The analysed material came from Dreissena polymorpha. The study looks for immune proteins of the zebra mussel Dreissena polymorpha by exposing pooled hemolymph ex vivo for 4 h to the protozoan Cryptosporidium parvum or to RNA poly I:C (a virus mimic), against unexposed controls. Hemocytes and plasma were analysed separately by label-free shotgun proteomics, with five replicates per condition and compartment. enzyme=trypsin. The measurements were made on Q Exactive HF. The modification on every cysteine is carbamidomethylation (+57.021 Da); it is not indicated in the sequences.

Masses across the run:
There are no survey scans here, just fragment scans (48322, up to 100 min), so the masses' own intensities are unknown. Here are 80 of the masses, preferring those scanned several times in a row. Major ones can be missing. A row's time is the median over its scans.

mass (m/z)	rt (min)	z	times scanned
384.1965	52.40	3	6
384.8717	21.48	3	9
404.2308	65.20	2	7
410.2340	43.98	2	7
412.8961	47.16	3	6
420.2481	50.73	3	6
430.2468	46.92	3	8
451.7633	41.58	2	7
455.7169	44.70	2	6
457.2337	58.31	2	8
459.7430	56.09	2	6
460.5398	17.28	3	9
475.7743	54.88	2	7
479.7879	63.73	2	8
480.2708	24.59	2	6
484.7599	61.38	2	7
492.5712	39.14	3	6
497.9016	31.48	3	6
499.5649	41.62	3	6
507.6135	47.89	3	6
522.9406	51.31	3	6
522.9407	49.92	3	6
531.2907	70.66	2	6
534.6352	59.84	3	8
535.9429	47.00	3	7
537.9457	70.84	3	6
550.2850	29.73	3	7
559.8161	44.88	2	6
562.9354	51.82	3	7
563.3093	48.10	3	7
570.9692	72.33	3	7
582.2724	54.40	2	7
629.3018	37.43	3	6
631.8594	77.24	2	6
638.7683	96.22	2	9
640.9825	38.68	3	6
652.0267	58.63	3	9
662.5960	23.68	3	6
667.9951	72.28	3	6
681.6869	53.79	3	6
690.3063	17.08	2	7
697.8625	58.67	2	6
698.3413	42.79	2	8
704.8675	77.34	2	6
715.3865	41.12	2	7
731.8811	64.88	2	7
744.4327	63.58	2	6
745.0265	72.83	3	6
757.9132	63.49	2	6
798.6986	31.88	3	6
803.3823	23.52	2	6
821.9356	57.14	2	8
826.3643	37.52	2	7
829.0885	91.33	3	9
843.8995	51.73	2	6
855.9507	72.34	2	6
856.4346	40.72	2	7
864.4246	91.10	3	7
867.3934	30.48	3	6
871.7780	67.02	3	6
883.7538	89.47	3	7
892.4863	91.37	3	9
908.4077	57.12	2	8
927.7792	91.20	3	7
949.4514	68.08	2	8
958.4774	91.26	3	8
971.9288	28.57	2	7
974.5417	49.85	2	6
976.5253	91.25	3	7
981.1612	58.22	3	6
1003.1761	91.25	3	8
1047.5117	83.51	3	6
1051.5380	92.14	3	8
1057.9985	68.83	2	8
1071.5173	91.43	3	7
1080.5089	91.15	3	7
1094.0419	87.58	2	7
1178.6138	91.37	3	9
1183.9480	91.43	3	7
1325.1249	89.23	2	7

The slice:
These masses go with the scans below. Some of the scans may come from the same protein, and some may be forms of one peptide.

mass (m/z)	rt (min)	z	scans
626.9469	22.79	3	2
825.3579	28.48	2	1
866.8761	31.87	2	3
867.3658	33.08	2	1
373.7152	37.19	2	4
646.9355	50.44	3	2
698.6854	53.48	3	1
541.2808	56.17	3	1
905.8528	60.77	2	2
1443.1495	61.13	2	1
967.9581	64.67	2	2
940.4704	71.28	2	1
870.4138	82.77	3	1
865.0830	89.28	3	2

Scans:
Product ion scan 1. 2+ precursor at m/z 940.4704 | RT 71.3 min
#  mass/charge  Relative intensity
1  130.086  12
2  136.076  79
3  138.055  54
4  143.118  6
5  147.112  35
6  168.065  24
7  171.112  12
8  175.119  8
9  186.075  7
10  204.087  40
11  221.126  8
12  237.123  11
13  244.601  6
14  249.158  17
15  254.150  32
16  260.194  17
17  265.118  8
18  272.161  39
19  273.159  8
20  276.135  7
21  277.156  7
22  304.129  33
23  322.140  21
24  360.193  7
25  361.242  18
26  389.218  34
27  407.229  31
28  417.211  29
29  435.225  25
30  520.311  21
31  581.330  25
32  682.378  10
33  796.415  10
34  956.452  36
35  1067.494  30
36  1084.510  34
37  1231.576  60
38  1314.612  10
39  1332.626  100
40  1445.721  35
Likeliest peptide: IGTYITFQCNTGYTLK (0.99)
Protein: a variant or close relative of Sushi domain-containing protein (DPMN_152131, A0A9D4J3L5)
Identified fragments:
- 130.086: y1-NH3
- 136.076: immonium Y
- 143.118: a2
- 147.112: y1
- 171.112: b2
- 237.123: internal TY-CO
- 249.158: internal YI-CO
- 254.150: b3-H2O
- 260.194: y2
- 265.118: internal TY
- 272.161: b3
- 276.135: internal FQ
- 277.156: internal YI
- 304.129: internal GTY-H2O
- 322.140: internal GTY
- 361.242: y3
- 407.229: a4
- 417.211: b4-H2O
- 435.225: b4
- 581.330: y5
- 682.378: y6
- 796.415: b7
- 956.452: y8
- 1067.494: b9-NH3
- 1084.510: b9
- 1231.576: y10
- 1314.612: y11-H2O
- 1332.626: y11
- 1445.721: y12

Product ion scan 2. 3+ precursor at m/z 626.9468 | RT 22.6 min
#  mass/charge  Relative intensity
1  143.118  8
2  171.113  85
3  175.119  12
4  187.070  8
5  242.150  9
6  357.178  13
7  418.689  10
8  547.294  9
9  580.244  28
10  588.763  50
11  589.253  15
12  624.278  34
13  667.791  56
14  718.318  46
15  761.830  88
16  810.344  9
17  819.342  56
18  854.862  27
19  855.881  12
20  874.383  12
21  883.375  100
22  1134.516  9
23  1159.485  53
Likeliest peptide: IGADSTSAPNECEERSR (0.99)
Protein: Sushi domain-containing protein (DPMN_152131, A0A9D4J3L5)
Identified fragments:
- 143.118: a2
- 171.113: b2
- 175.119: y1
- 187.070: internal AD
- 242.150: b3
- 357.178: b4
- 418.689: y6^2+
- 547.294: y4
- 580.244: y9-NH3^2+
- 588.763: y9^2+
- 589.253: y16^3+
- 624.278: y10^2+
- 667.791: y11^2+
- 718.318: y12^2+
- 761.830: y13^2+
- 810.344: y14-H2O^2+
- 819.342: y14^2+
- 854.862: y15^2+
- 883.375: y16^2+
- 1159.485: y9-NH3

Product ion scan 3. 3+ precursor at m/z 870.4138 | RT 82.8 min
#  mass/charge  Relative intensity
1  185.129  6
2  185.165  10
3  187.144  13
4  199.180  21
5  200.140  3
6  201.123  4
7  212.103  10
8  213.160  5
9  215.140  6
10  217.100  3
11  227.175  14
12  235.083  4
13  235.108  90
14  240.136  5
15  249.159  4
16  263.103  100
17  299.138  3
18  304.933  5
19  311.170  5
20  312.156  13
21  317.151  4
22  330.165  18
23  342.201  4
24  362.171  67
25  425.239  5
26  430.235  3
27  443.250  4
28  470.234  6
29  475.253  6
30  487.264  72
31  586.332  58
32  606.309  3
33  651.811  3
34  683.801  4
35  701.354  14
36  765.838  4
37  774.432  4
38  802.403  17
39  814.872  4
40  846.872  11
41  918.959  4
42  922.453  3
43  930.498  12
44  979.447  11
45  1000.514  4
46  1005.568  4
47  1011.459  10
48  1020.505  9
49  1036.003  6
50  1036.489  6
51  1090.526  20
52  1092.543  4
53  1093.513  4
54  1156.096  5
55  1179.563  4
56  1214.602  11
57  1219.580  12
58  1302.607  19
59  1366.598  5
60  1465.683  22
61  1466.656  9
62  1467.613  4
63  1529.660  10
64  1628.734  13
Likeliest peptide: DFVLLDTLYYM(ox)ECKTDVPNTR (0.99)
Protein: Sushi domain-containing protein (DPMN_152131, A0A9D4J3L5)
Identified fragments:
- 185.165: internal VL-CO
- 187.144: internal TL-CO
- 199.180: internal LL-CO
- 212.103: internal PN
- 213.160: internal VL
- 215.140: internal TL
- 227.175: internal LL
- 235.108: a2
- 263.103: b2
- 311.170: internal VPN
- 312.156: internal DVP
- 330.165: internal LDT
- 342.201: internal LLD
- 362.171: b3
- 443.250: internal LLDT
- 470.234: y4-NH3
- 475.253: b4
- 487.264: y4
- 586.332: y5
- 651.811: y11-CH4SO^2+
- 683.801: y11^2+
- 701.354: y6
- 802.403: y7
- 814.872: y13-CH4SO^2+
- 846.872: y13^2+
- 930.498: y8
- 979.447: y16-CH4SO^2+
- 1011.459: y16^2+
- 1090.526: y9
- 1219.580: y10
- 1302.607: y11-CH4SO
- 1366.598: y11
- 1529.660: y12
- 1628.734: y13-CH4SO

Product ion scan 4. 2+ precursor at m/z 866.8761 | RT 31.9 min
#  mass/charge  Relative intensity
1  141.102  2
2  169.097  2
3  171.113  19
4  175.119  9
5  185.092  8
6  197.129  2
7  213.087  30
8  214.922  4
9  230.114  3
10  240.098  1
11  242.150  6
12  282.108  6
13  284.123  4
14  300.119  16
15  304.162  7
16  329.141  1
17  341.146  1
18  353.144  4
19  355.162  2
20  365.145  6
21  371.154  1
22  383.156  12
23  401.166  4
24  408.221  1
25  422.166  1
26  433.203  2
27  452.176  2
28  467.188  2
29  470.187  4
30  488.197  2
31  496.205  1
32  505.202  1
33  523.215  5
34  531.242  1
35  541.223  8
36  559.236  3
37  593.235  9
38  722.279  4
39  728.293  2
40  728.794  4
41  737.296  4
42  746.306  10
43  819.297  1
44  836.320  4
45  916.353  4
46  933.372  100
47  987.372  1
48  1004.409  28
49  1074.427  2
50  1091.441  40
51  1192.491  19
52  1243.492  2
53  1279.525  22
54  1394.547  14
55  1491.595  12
Likeliest peptide: IGAPDSTSAPNECEER (0.99)
Protein: a variant or close relative of Sushi domain-containing protein (DPMN_152131, A0A9D4J3L5)
Identified fragments:
- 141.102: internal AP-CO
- 169.097: internal AP
- 171.113: b2
- 175.119: y1
- 185.092: internal PD-CO
- 213.087: internal PD
- 242.150: b3
- 282.108: internal PDS-H2O
- 284.123: internal APD
- 300.119: internal PDS
- 304.162: y2
- 341.146: internal PNE
- 371.154: internal APDS
- 401.166: internal PDST
- 433.203: y3
- 488.197: internal PDSTS
- 559.236: internal PDSTSA
- 593.235: y4
- 722.279: y5
- 737.296: y13-H2O^2+
- 746.306: y13^2+
- 819.297: y6-NH3
- 836.320: y6
- 916.353: y7-NH3
- 933.372: y7
- 1004.409: y8
- 1091.441: y9
- 1192.491: y10
- 1279.525: y11
- 1394.547: y12
- 1491.595: y13

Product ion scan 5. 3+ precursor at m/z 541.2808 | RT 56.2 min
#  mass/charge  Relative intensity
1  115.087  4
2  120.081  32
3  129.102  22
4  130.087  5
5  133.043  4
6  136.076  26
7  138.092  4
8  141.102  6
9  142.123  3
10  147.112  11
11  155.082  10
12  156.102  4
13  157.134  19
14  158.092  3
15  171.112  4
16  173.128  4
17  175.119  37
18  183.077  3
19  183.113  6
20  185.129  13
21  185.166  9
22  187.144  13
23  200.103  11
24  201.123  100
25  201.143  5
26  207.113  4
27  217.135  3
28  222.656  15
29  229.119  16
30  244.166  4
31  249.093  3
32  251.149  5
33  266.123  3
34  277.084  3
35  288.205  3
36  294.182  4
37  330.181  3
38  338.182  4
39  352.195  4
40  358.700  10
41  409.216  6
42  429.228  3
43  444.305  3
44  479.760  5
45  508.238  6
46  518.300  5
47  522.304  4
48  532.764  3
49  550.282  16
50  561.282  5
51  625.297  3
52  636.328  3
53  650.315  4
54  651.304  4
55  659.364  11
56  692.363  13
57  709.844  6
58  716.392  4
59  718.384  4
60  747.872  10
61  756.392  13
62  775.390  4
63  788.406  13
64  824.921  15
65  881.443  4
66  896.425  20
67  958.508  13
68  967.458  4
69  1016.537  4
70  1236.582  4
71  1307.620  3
Likeliest peptide: IAQADYGLEHLAYR as its M+2 isotope (0.99)
Protein: methionine synthase (DPMN_096571, A0A9D4L8L3)
Identified fragments:
- 136.076: immonium Y
- 157.134: a2
- 158.092: y1-NH3
- 175.119: y1
- 185.129: b2
- 330.181: y5^2+
- 338.182: y2
- 409.216: y3
- 479.760: y8^2+
- 522.304: y4
- 561.282: y9^2+
- 659.364: y5
- 709.844: y12-NH3^2+
- 788.406: y6
- 958.508: y8
- 1236.582: y10
- 1307.620: y11

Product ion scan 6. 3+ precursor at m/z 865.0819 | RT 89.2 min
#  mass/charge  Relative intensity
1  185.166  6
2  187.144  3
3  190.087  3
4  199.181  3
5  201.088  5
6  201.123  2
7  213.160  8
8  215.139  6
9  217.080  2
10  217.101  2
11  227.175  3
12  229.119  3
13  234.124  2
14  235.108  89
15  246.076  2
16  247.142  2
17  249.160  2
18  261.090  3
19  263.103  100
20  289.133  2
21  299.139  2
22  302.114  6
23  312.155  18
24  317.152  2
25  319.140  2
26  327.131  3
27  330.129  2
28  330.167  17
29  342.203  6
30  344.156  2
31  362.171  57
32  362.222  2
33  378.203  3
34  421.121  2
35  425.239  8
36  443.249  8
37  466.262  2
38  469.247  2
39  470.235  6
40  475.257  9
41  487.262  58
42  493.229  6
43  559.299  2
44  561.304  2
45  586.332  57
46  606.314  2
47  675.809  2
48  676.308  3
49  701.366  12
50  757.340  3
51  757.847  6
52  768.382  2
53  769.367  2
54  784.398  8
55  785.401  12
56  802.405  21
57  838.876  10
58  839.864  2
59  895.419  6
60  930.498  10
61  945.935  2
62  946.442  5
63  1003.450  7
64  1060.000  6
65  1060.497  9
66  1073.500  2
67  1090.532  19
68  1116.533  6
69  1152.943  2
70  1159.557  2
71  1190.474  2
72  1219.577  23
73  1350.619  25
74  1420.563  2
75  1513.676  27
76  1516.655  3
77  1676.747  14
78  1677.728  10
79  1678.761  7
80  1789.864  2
Compared with scan 3, the neutral mass is about 16.00 Da lighter. Shared peaks include that scan's b4, y4, y5, y6, y7, y8, y9 and y10. Moved by the same mass, divided by the ion's charge: scan 3's y11 to 1350.619, y11^2+ to 675.809, y12 to 1513.676, y13^2+ to 838.876, y16^2+ to 1003.450.
Likeliest peptide: DFVLLDTLYYMECKTDVPNTR (0.99)
Protein: Sushi domain-containing protein (DPMN_152131, A0A9D4J3L5)
Identified fragments:
- 185.166: internal VL-CO
- 187.144: internal TL-CO
- 199.181: internal LL-CO
- 201.123: internal LD-CO
- 213.160: internal VL
- 215.139: internal TL
- 217.080: internal DT
- 227.175: internal LL
- 229.119: internal LD
- 235.108: a2
- 247.142: internal FV
- 261.090: internal ME
- 263.103: b2
- 289.133: internal CK
- 299.139: internal YY-CO
- 312.155: internal DVP
- 327.131: internal YY
- 330.167: internal LDT
- 342.203: internal LLD
- 344.156: b3-H2O
- 362.171: b3
- 378.203: internal TLY
- 421.121: internal MEC
- 443.249: internal LLDT
- 469.247: y4-H2O
- 470.235: y4-NH3
- 475.257: b4
- 487.262: y4
- 493.229: internal DTLY
- 586.332: y5
- 675.809: y11^2+
- 676.308: y11^2+ M+1
- 701.366: y6
- 757.340: y12^2+
- 784.398: y7-H2O
- 802.405: y7
- 838.876: y13^2+
- 895.419: y14^2+
- 930.498: y8
- 945.935: y15^2+
- 1003.450: y16^2+
- 1060.000: y17^2+
- 1060.497: y17^2+ M+1
- 1073.500: y9-NH3
- 1090.532: y9
- 1116.533: y18^2+
- 1159.557: b19^2+
- 1219.577: y10
- 1350.619: y11
- 1513.676: y12
- 1676.747: y13

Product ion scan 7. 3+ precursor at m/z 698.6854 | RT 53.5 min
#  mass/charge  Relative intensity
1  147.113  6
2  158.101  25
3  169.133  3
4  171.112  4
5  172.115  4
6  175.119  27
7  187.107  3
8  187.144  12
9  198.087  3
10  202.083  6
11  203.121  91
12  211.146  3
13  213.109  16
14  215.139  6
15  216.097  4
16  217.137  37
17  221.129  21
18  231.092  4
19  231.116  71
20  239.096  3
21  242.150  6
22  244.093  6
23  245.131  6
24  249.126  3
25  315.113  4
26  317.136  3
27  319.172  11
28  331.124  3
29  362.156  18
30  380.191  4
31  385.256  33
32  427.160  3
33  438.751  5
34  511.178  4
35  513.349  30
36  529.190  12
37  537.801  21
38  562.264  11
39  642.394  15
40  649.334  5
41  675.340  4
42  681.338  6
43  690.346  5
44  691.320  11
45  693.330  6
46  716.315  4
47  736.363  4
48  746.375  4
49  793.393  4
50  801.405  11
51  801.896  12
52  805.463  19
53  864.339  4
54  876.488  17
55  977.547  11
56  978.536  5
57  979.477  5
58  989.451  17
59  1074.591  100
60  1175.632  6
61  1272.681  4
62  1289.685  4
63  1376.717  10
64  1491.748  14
Likeliest peptide: MVMIQDSNTPTAYEKPLR (0.99)
Protein: K Homology domain-containing protein (DPMN_150610, A0A9D4FE32)
Identified fragments:
- 175.119: y1
- 198.087: internal NT-H2O
- 202.083: internal SN
- 203.121: a2
- 211.146: internal PL
- 216.097: internal NT
- 217.137: internal MI-CO
- 231.116: b2
- 242.150: internal IQ
- 244.093: internal QD
- 245.131: internal MI
- 331.124: internal QDS
- 362.156: b3
- 385.256: y3
- 438.751: y7^2+
- 513.349: y4
- 537.801: y9^2+
- 642.394: y5
- 690.346: internal PTAYEK
- 746.375: y13^2+
- 801.405: y14-H2O^2+
- 801.896: y14-NH3^2+
- 805.463: y6
- 876.488: y7
- 977.547: y8
- 1074.591: y9
- 1175.632: y10
- 1289.685: y11
- 1376.717: y12
- 1491.748: y13

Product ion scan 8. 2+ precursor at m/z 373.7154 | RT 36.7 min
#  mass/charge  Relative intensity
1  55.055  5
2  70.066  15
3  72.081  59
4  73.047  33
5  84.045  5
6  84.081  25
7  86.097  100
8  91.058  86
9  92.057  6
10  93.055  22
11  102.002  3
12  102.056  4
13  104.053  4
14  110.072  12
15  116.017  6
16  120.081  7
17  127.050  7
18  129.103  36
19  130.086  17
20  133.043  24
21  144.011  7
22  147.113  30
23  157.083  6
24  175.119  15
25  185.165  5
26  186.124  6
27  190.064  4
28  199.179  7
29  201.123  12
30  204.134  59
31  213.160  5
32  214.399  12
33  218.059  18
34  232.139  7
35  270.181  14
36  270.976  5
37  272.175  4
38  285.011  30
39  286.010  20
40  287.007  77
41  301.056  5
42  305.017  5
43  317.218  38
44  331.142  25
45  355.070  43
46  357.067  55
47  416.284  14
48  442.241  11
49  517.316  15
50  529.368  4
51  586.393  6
Likeliest peptide: CGLVIGK (0.99)
Protein: K Homology domain-containing protein (DPMN_150610, A0A9D4FE32)
Identified fragments:
- 72.081: immonium V
- 84.081: immonium K-NH3
- 86.097: immonium L/I
- 129.103: y1-H2O
- 130.086: y1-NH3
- 133.043: a1
- 147.113: y1
- 186.124: y2-H2O
- 190.064: a2
- 204.134: y2
- 218.059: b2
- 270.181: internal GLV
- 317.218: y3
- 331.142: b3
- 416.284: y4
- 529.368: y5
- 586.393: y6

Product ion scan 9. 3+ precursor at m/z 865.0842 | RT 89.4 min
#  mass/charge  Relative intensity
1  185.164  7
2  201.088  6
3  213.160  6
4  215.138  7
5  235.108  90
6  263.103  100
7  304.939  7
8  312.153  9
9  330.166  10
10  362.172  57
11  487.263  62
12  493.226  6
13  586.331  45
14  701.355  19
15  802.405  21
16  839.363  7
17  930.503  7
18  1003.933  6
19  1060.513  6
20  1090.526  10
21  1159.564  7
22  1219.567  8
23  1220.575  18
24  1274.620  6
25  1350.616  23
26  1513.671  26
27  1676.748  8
Same precursor as scan 6 and at about the same time. The peaks in common include scan 6's y6, y7, y8, y9, y10, y11, y12 and y13.
Likeliest peptide: DFVLLDTLYYMECKTDVPNTR (0.99)
Protein: Sushi domain-containing protein (DPMN_152131, A0A9D4J3L5)
Identified fragments:
- 185.164: internal VL-CO
- 213.160: internal VL
- 215.138: internal TL
- 235.108: a2
- 263.103: b2
- 312.153: internal DVP
- 330.166: internal LDT
- 362.172: b3
- 487.263: y4
- 586.331: y5
- 701.355: y6
- 802.405: y7
- 930.503: y8
- 1090.526: y9
- 1219.567: y10
- 1350.616: y11
- 1513.671: y12
- 1676.748: y13

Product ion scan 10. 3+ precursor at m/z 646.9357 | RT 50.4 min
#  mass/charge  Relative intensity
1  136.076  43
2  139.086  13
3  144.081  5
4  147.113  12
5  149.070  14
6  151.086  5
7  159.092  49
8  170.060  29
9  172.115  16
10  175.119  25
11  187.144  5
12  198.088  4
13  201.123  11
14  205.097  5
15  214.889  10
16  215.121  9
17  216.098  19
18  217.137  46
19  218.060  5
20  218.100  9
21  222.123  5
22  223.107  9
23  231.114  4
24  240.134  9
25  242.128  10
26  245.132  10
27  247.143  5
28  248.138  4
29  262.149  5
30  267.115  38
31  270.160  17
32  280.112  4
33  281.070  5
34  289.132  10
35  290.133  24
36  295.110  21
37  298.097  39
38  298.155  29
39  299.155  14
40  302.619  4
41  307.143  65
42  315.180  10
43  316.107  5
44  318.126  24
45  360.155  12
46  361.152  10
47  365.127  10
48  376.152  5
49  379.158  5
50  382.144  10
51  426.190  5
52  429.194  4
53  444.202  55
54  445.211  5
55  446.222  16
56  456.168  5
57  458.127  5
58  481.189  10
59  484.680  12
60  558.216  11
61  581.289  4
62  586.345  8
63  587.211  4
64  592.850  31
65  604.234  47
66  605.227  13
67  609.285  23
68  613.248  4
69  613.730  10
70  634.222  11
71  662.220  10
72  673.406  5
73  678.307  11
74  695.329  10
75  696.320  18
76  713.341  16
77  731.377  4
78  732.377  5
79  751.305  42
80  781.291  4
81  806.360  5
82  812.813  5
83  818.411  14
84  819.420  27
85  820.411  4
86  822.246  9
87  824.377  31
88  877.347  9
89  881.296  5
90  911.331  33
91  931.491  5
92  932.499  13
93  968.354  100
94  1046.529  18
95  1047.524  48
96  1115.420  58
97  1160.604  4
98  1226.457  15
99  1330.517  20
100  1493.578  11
Likeliest peptide: KWMYSQFGCFCHCK (0.99)
Protein: Sushi domain-containing protein (DPMN_152131, A0A9D4J3L5)
Identified fragments:
- 136.076: immonium Y
- 147.113: y1
- 159.092: immonium W
- 198.088: internal SQ-H2O
- 205.097: internal FG
- 216.098: internal SQ
- 218.060: internal GC
- 267.115: internal MY-CO
- 289.132: y2-H2O
- 290.133: internal WM-CO
- 295.110: internal MY
- 298.097: internal CH
- 298.155: b2-NH3
- 302.619: y4^2+
- 307.143: y2
- 315.180: b2
- 318.126: internal WM
- 361.152: internal YSQ-H2O
- 365.127: internal FGC
- 376.152: y5^2+
- 379.158: internal YSQ
- 382.144: internal MYS
- 426.190: y3-H2O
- 429.194: b3-NH3
- 444.202: y3
- 446.222: b3
- 456.168: y6^2+
- 458.127: internal CHC
- 481.189: internal WMY
- 484.680: y7^2+
- 558.216: y8^2+
- 581.289: a4
- 587.211: y4-NH3
- 604.234: y4
- 609.285: b4
- 613.730: y9-NH3^2+
- 678.307: b5-H2O
- 696.320: b5
- 751.305: y5
- 806.360: b6-H2O
- 812.813: y12^2+
- 824.377: b6
- 911.331: y6
- 968.354: y7
- 1115.420: y8
- 1226.457: y9-NH3
- 1330.517: y10
- 1493.578: y11

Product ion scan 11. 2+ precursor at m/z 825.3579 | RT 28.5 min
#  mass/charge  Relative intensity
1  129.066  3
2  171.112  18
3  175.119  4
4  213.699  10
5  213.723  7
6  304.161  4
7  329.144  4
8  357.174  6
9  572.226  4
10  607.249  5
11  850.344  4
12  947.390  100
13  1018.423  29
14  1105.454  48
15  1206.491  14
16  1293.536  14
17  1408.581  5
Relative to scan 2, the neutral mass is about 229.12 Da lighter. The peaks in common include scan 2's b2, b4 and y1.
Likeliest peptide: IGADSTSAPNECE(me)ER (0.75) / IGADSTSAPNECEE(me)R (0.10) / other (0.15)
Protein: Sushi domain-containing protein (DPMN_152131, A0A9D4J3L5)
Identified fragments, assuming the first:
- 129.066: internal GA
- 171.112: b2
- 175.119: y1
- 304.161: y2
- 357.174: b4
- 607.249: y4
- 947.390: y7
- 1018.423: y8
- 1105.454: y9
- 1206.491: y10
- 1293.536: y11

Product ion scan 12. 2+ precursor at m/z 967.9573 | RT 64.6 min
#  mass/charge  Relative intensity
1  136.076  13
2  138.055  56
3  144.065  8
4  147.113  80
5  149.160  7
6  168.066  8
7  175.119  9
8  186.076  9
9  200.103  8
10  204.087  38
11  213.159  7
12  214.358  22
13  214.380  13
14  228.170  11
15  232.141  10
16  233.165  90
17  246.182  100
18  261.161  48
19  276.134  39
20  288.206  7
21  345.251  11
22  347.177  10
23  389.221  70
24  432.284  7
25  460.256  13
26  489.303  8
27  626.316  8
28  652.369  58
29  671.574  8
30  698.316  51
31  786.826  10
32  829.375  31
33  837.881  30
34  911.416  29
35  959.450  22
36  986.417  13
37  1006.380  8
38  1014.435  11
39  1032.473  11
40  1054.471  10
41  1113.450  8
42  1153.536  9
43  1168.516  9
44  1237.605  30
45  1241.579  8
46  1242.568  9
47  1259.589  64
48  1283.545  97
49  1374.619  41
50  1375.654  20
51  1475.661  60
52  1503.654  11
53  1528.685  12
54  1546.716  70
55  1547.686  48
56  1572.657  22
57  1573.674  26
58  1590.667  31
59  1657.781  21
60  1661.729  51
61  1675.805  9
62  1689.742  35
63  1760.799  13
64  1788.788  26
Likeliest peptide: IFQATDGGIENDYGSVVK with a sodium ion in place of a proton (+21.982 Da) (unlocalised) (0.90)
Protein: Sushi domain-containing protein (DPMN_152131, A0A9D4J3L5)
Identified fragments:
- 136.076: immonium Y
- 147.113: y1
- 200.103: internal QA
- 228.170: y2-H2O
- 233.165: a2
- 246.182: y2
- 261.161: b2
- 276.134: internal FQ
- 345.251: y3
- 389.221: b3
- 432.284: y4
- 460.256: b4
- 489.303: y5
- 652.369: y6
- 698.316: b6
- 829.375: y16-NH3^2+
- 837.881: y16^2+
- 911.416: y17^2+
- 959.450: prec-NH3^2+
- 1054.471: b10
- 1168.516: b11
- 1237.605: y12
- 1283.545: b12
- 1374.619: y13
- 1475.661: y14
- 1503.654: b14
- 1528.685: y15-H2O
- 1546.716: y15
- 1572.657: b15-H2O
- 1590.667: b15
- 1689.742: b16
- 1788.788: b17

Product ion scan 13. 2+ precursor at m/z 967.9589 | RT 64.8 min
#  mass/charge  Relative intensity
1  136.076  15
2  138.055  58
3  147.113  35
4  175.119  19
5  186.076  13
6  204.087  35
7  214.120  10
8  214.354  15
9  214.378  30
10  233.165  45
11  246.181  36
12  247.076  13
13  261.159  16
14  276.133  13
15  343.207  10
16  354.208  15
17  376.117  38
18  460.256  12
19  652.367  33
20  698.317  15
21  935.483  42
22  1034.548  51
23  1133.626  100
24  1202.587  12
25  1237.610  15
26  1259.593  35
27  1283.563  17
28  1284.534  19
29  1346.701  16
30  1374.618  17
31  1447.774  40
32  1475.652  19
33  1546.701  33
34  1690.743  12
Same precursor as scan 12 and at about the same time. A modification may sit on another residue here, which would move the fragments between the two sites. Shared peaks include scan 12's b4, b12, y1, y2, y6, y13, y14 and y15.
Likeliest peptide: IFQATDGGIENDYGSVVK + a sodium ion in place of a proton (+21.982 Da) (site open) (0.90)
Protein: Sushi domain-containing protein (DPMN_152131, A0A9D4J3L5)
Identified fragments:
- 136.076: immonium Y
- 147.113: y1
- 233.165: a2
- 246.181: y2
- 261.159: b2
- 460.256: b4
- 652.367: y6
- 1259.593: y12
- 1283.563: b12
- 1374.618: y13
- 1475.652: y14
- 1546.701: y15

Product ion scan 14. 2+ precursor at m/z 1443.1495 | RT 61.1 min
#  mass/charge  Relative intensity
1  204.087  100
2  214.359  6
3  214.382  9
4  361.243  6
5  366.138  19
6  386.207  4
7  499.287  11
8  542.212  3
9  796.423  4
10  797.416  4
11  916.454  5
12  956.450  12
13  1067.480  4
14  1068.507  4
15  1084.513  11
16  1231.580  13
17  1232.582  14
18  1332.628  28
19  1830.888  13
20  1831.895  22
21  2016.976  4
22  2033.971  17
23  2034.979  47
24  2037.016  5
Likeliest peptide: IGTN(HexNAc2Hex4)ITFQCNTGYTLK (0.90)
Protein: Sushi domain-containing protein (DPMN_152131, A0A9D4J3L5)
Identified fragments:
- 204.087: ox HexNAc
- 361.243: y3
- 366.138: ox HexHexNAc
- 386.207: b4
- 499.287: b5
- 796.423: y7
- 956.450: y8
- 1067.480: y9-NH3
- 1084.513: y9
- 1231.580: y10
- 1232.582: b11-H2O
- 1332.628: y11
- 1830.888: Y0
- 1831.895: Y0 M+1
- 2033.971: Y1

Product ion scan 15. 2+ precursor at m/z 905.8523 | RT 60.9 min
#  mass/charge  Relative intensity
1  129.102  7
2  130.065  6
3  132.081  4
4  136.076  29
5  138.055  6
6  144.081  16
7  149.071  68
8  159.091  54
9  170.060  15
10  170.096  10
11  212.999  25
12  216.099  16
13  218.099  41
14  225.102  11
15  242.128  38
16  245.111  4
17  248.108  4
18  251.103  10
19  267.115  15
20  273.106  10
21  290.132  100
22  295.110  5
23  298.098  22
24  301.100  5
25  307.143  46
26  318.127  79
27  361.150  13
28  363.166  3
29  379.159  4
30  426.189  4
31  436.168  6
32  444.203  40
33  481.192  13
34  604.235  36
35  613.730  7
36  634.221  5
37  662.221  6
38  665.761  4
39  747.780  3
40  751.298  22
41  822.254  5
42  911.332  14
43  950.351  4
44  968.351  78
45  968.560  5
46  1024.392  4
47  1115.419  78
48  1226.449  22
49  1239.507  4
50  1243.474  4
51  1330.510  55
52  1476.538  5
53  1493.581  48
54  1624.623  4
Against scan 10, this peptide measures about 128.10 Da lighter. Shared peaks include that scan's y3, y4, y5, y6, y7, y8, y10 and y11. Moved by the same mass: that scan's b3 to 318.127 (b2 here), b4 to 481.192 (b3 here).
Likeliest peptide: WMYSQFGCFCHCK (0.99)
Protein: Sushi domain-containing protein (DPMN_152131, A0A9D4J3L5)
Identified fragments:
- 129.102: y1-H2O
- 136.076: immonium Y
- 159.091: immonium W
- 216.099: internal SQ
- 251.103: internal YS
- 267.115: internal MY-CO
- 290.132: a2
- 295.110: internal MY
- 298.098: internal CH
- 307.143: y2
- 318.127: b2
- 361.150: internal YSQ-H2O
- 363.166: internal SQF
- 379.159: internal YSQ
- 426.189: y3-H2O
- 444.203: y3
- 481.192: b3
- 604.235: y4
- 613.730: y9-NH3^2+
- 665.761: y10^2+
- 751.298: y5
- 911.332: y6
- 968.351: y7
- 1115.419: y8
- 1226.449: y9-NH3
- 1243.474: y9
- 1330.510: y10
- 1476.538: y11-NH3
- 1493.581: y11
- 1624.623: y12

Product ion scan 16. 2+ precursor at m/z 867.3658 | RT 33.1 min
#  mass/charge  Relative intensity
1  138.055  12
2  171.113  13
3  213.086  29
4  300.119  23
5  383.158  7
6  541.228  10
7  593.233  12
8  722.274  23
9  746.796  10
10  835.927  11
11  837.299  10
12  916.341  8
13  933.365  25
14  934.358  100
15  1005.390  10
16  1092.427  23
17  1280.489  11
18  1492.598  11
Against scan 4, the neutral mass is about 0.98 Da heavier. Shared peaks include that scan's b2, y4 and y5. Moved by the same mass: that scan's y6 to 837.299, y7 to 934.358, y8 to 1005.390, y9 to 1092.427, y11 to 1280.489.
Likeliest peptide: IGAPDSTSAPN(deam)ECEER (0.99)
Protein: a variant or close relative of Sushi domain-containing protein (DPMN_152131, A0A9D4J3L5)
Identified fragments:
- 171.113: b2
- 213.086: internal PD
- 300.119: internal PDS
- 593.233: y4
- 722.274: y5
- 746.796: y13^2+
- 837.299: y6
- 916.341: y7-H2O
- 934.358: y7
- 1005.390: y8
- 1092.427: y9
- 1280.489: y11
- 1492.598: y13

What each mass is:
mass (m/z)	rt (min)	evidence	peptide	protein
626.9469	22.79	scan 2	IGADSTSAPNECEERSR	Sushi domain-containing protein (A0A9D4J3L5)
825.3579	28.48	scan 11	IGADSTSAPNECE(me)ER (site uncertain)	Sushi domain-containing protein (A0A9D4J3L5)
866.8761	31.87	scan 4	IGAPDSTSAPNECEER	a variant or close relative of Sushi domain-containing protein (A0A9D4J3L5)
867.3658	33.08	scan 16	IGAPDSTSAPN(deam)ECEER	a variant or close relative of Sushi domain-containing protein (A0A9D4J3L5)
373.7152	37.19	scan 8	CGLVIGK	K Homology domain-containing protein (A0A9D4FE32)
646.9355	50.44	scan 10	KWMYSQFGCFCHCK	Sushi domain-containing protein (A0A9D4J3L5)
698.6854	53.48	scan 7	MVMIQDSNTPTAYEKPLR	K Homology domain-containing protein (A0A9D4FE32)
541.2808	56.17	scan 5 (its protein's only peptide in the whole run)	IAQADYGLEHLAYR as its M+2 isotope	methionine synthase (A0A9D4L8L3) (rests on one peptide)
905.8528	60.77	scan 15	WMYSQFGCFCHCK	Sushi domain-containing protein (A0A9D4J3L5)
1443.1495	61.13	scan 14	IGTN(HexNAc2Hex4)ITFQCNTGYTLK	Sushi domain-containing protein (A0A9D4J3L5)
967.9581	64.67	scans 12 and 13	IFQATDGGIENDYGSVVK with a sodium ion in place of a proton (+21.982 Da); the site is not settled	Sushi domain-containing protein (A0A9D4J3L5)
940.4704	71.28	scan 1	IGTYITFQCNTGYTLK	a variant or close relative of Sushi domain-containing protein (A0A9D4J3L5)
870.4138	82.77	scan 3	DFVLLDTLYYM(ox)ECKTDVPNTR	Sushi domain-containing protein (A0A9D4J3L5)
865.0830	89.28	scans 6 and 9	DFVLLDTLYYMECKTDVPNTR	Sushi domain-containing protein (A0A9D4J3L5)

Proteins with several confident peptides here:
- Scans 1, 2, 3, 4, 6, 9, 10, 11, 12, 13, 14, 15 and 16: 9 peptides of Sushi domain-containing protein (DPMN_152131, A0A9D4J3L5) or of its close relatives.
- Scans 7 and 8: 2 peptides of K Homology domain-containing protein (DPMN_150610, A0A9D4FE32). These scans cover residues 228-245 and 425-431 of its 669 residues.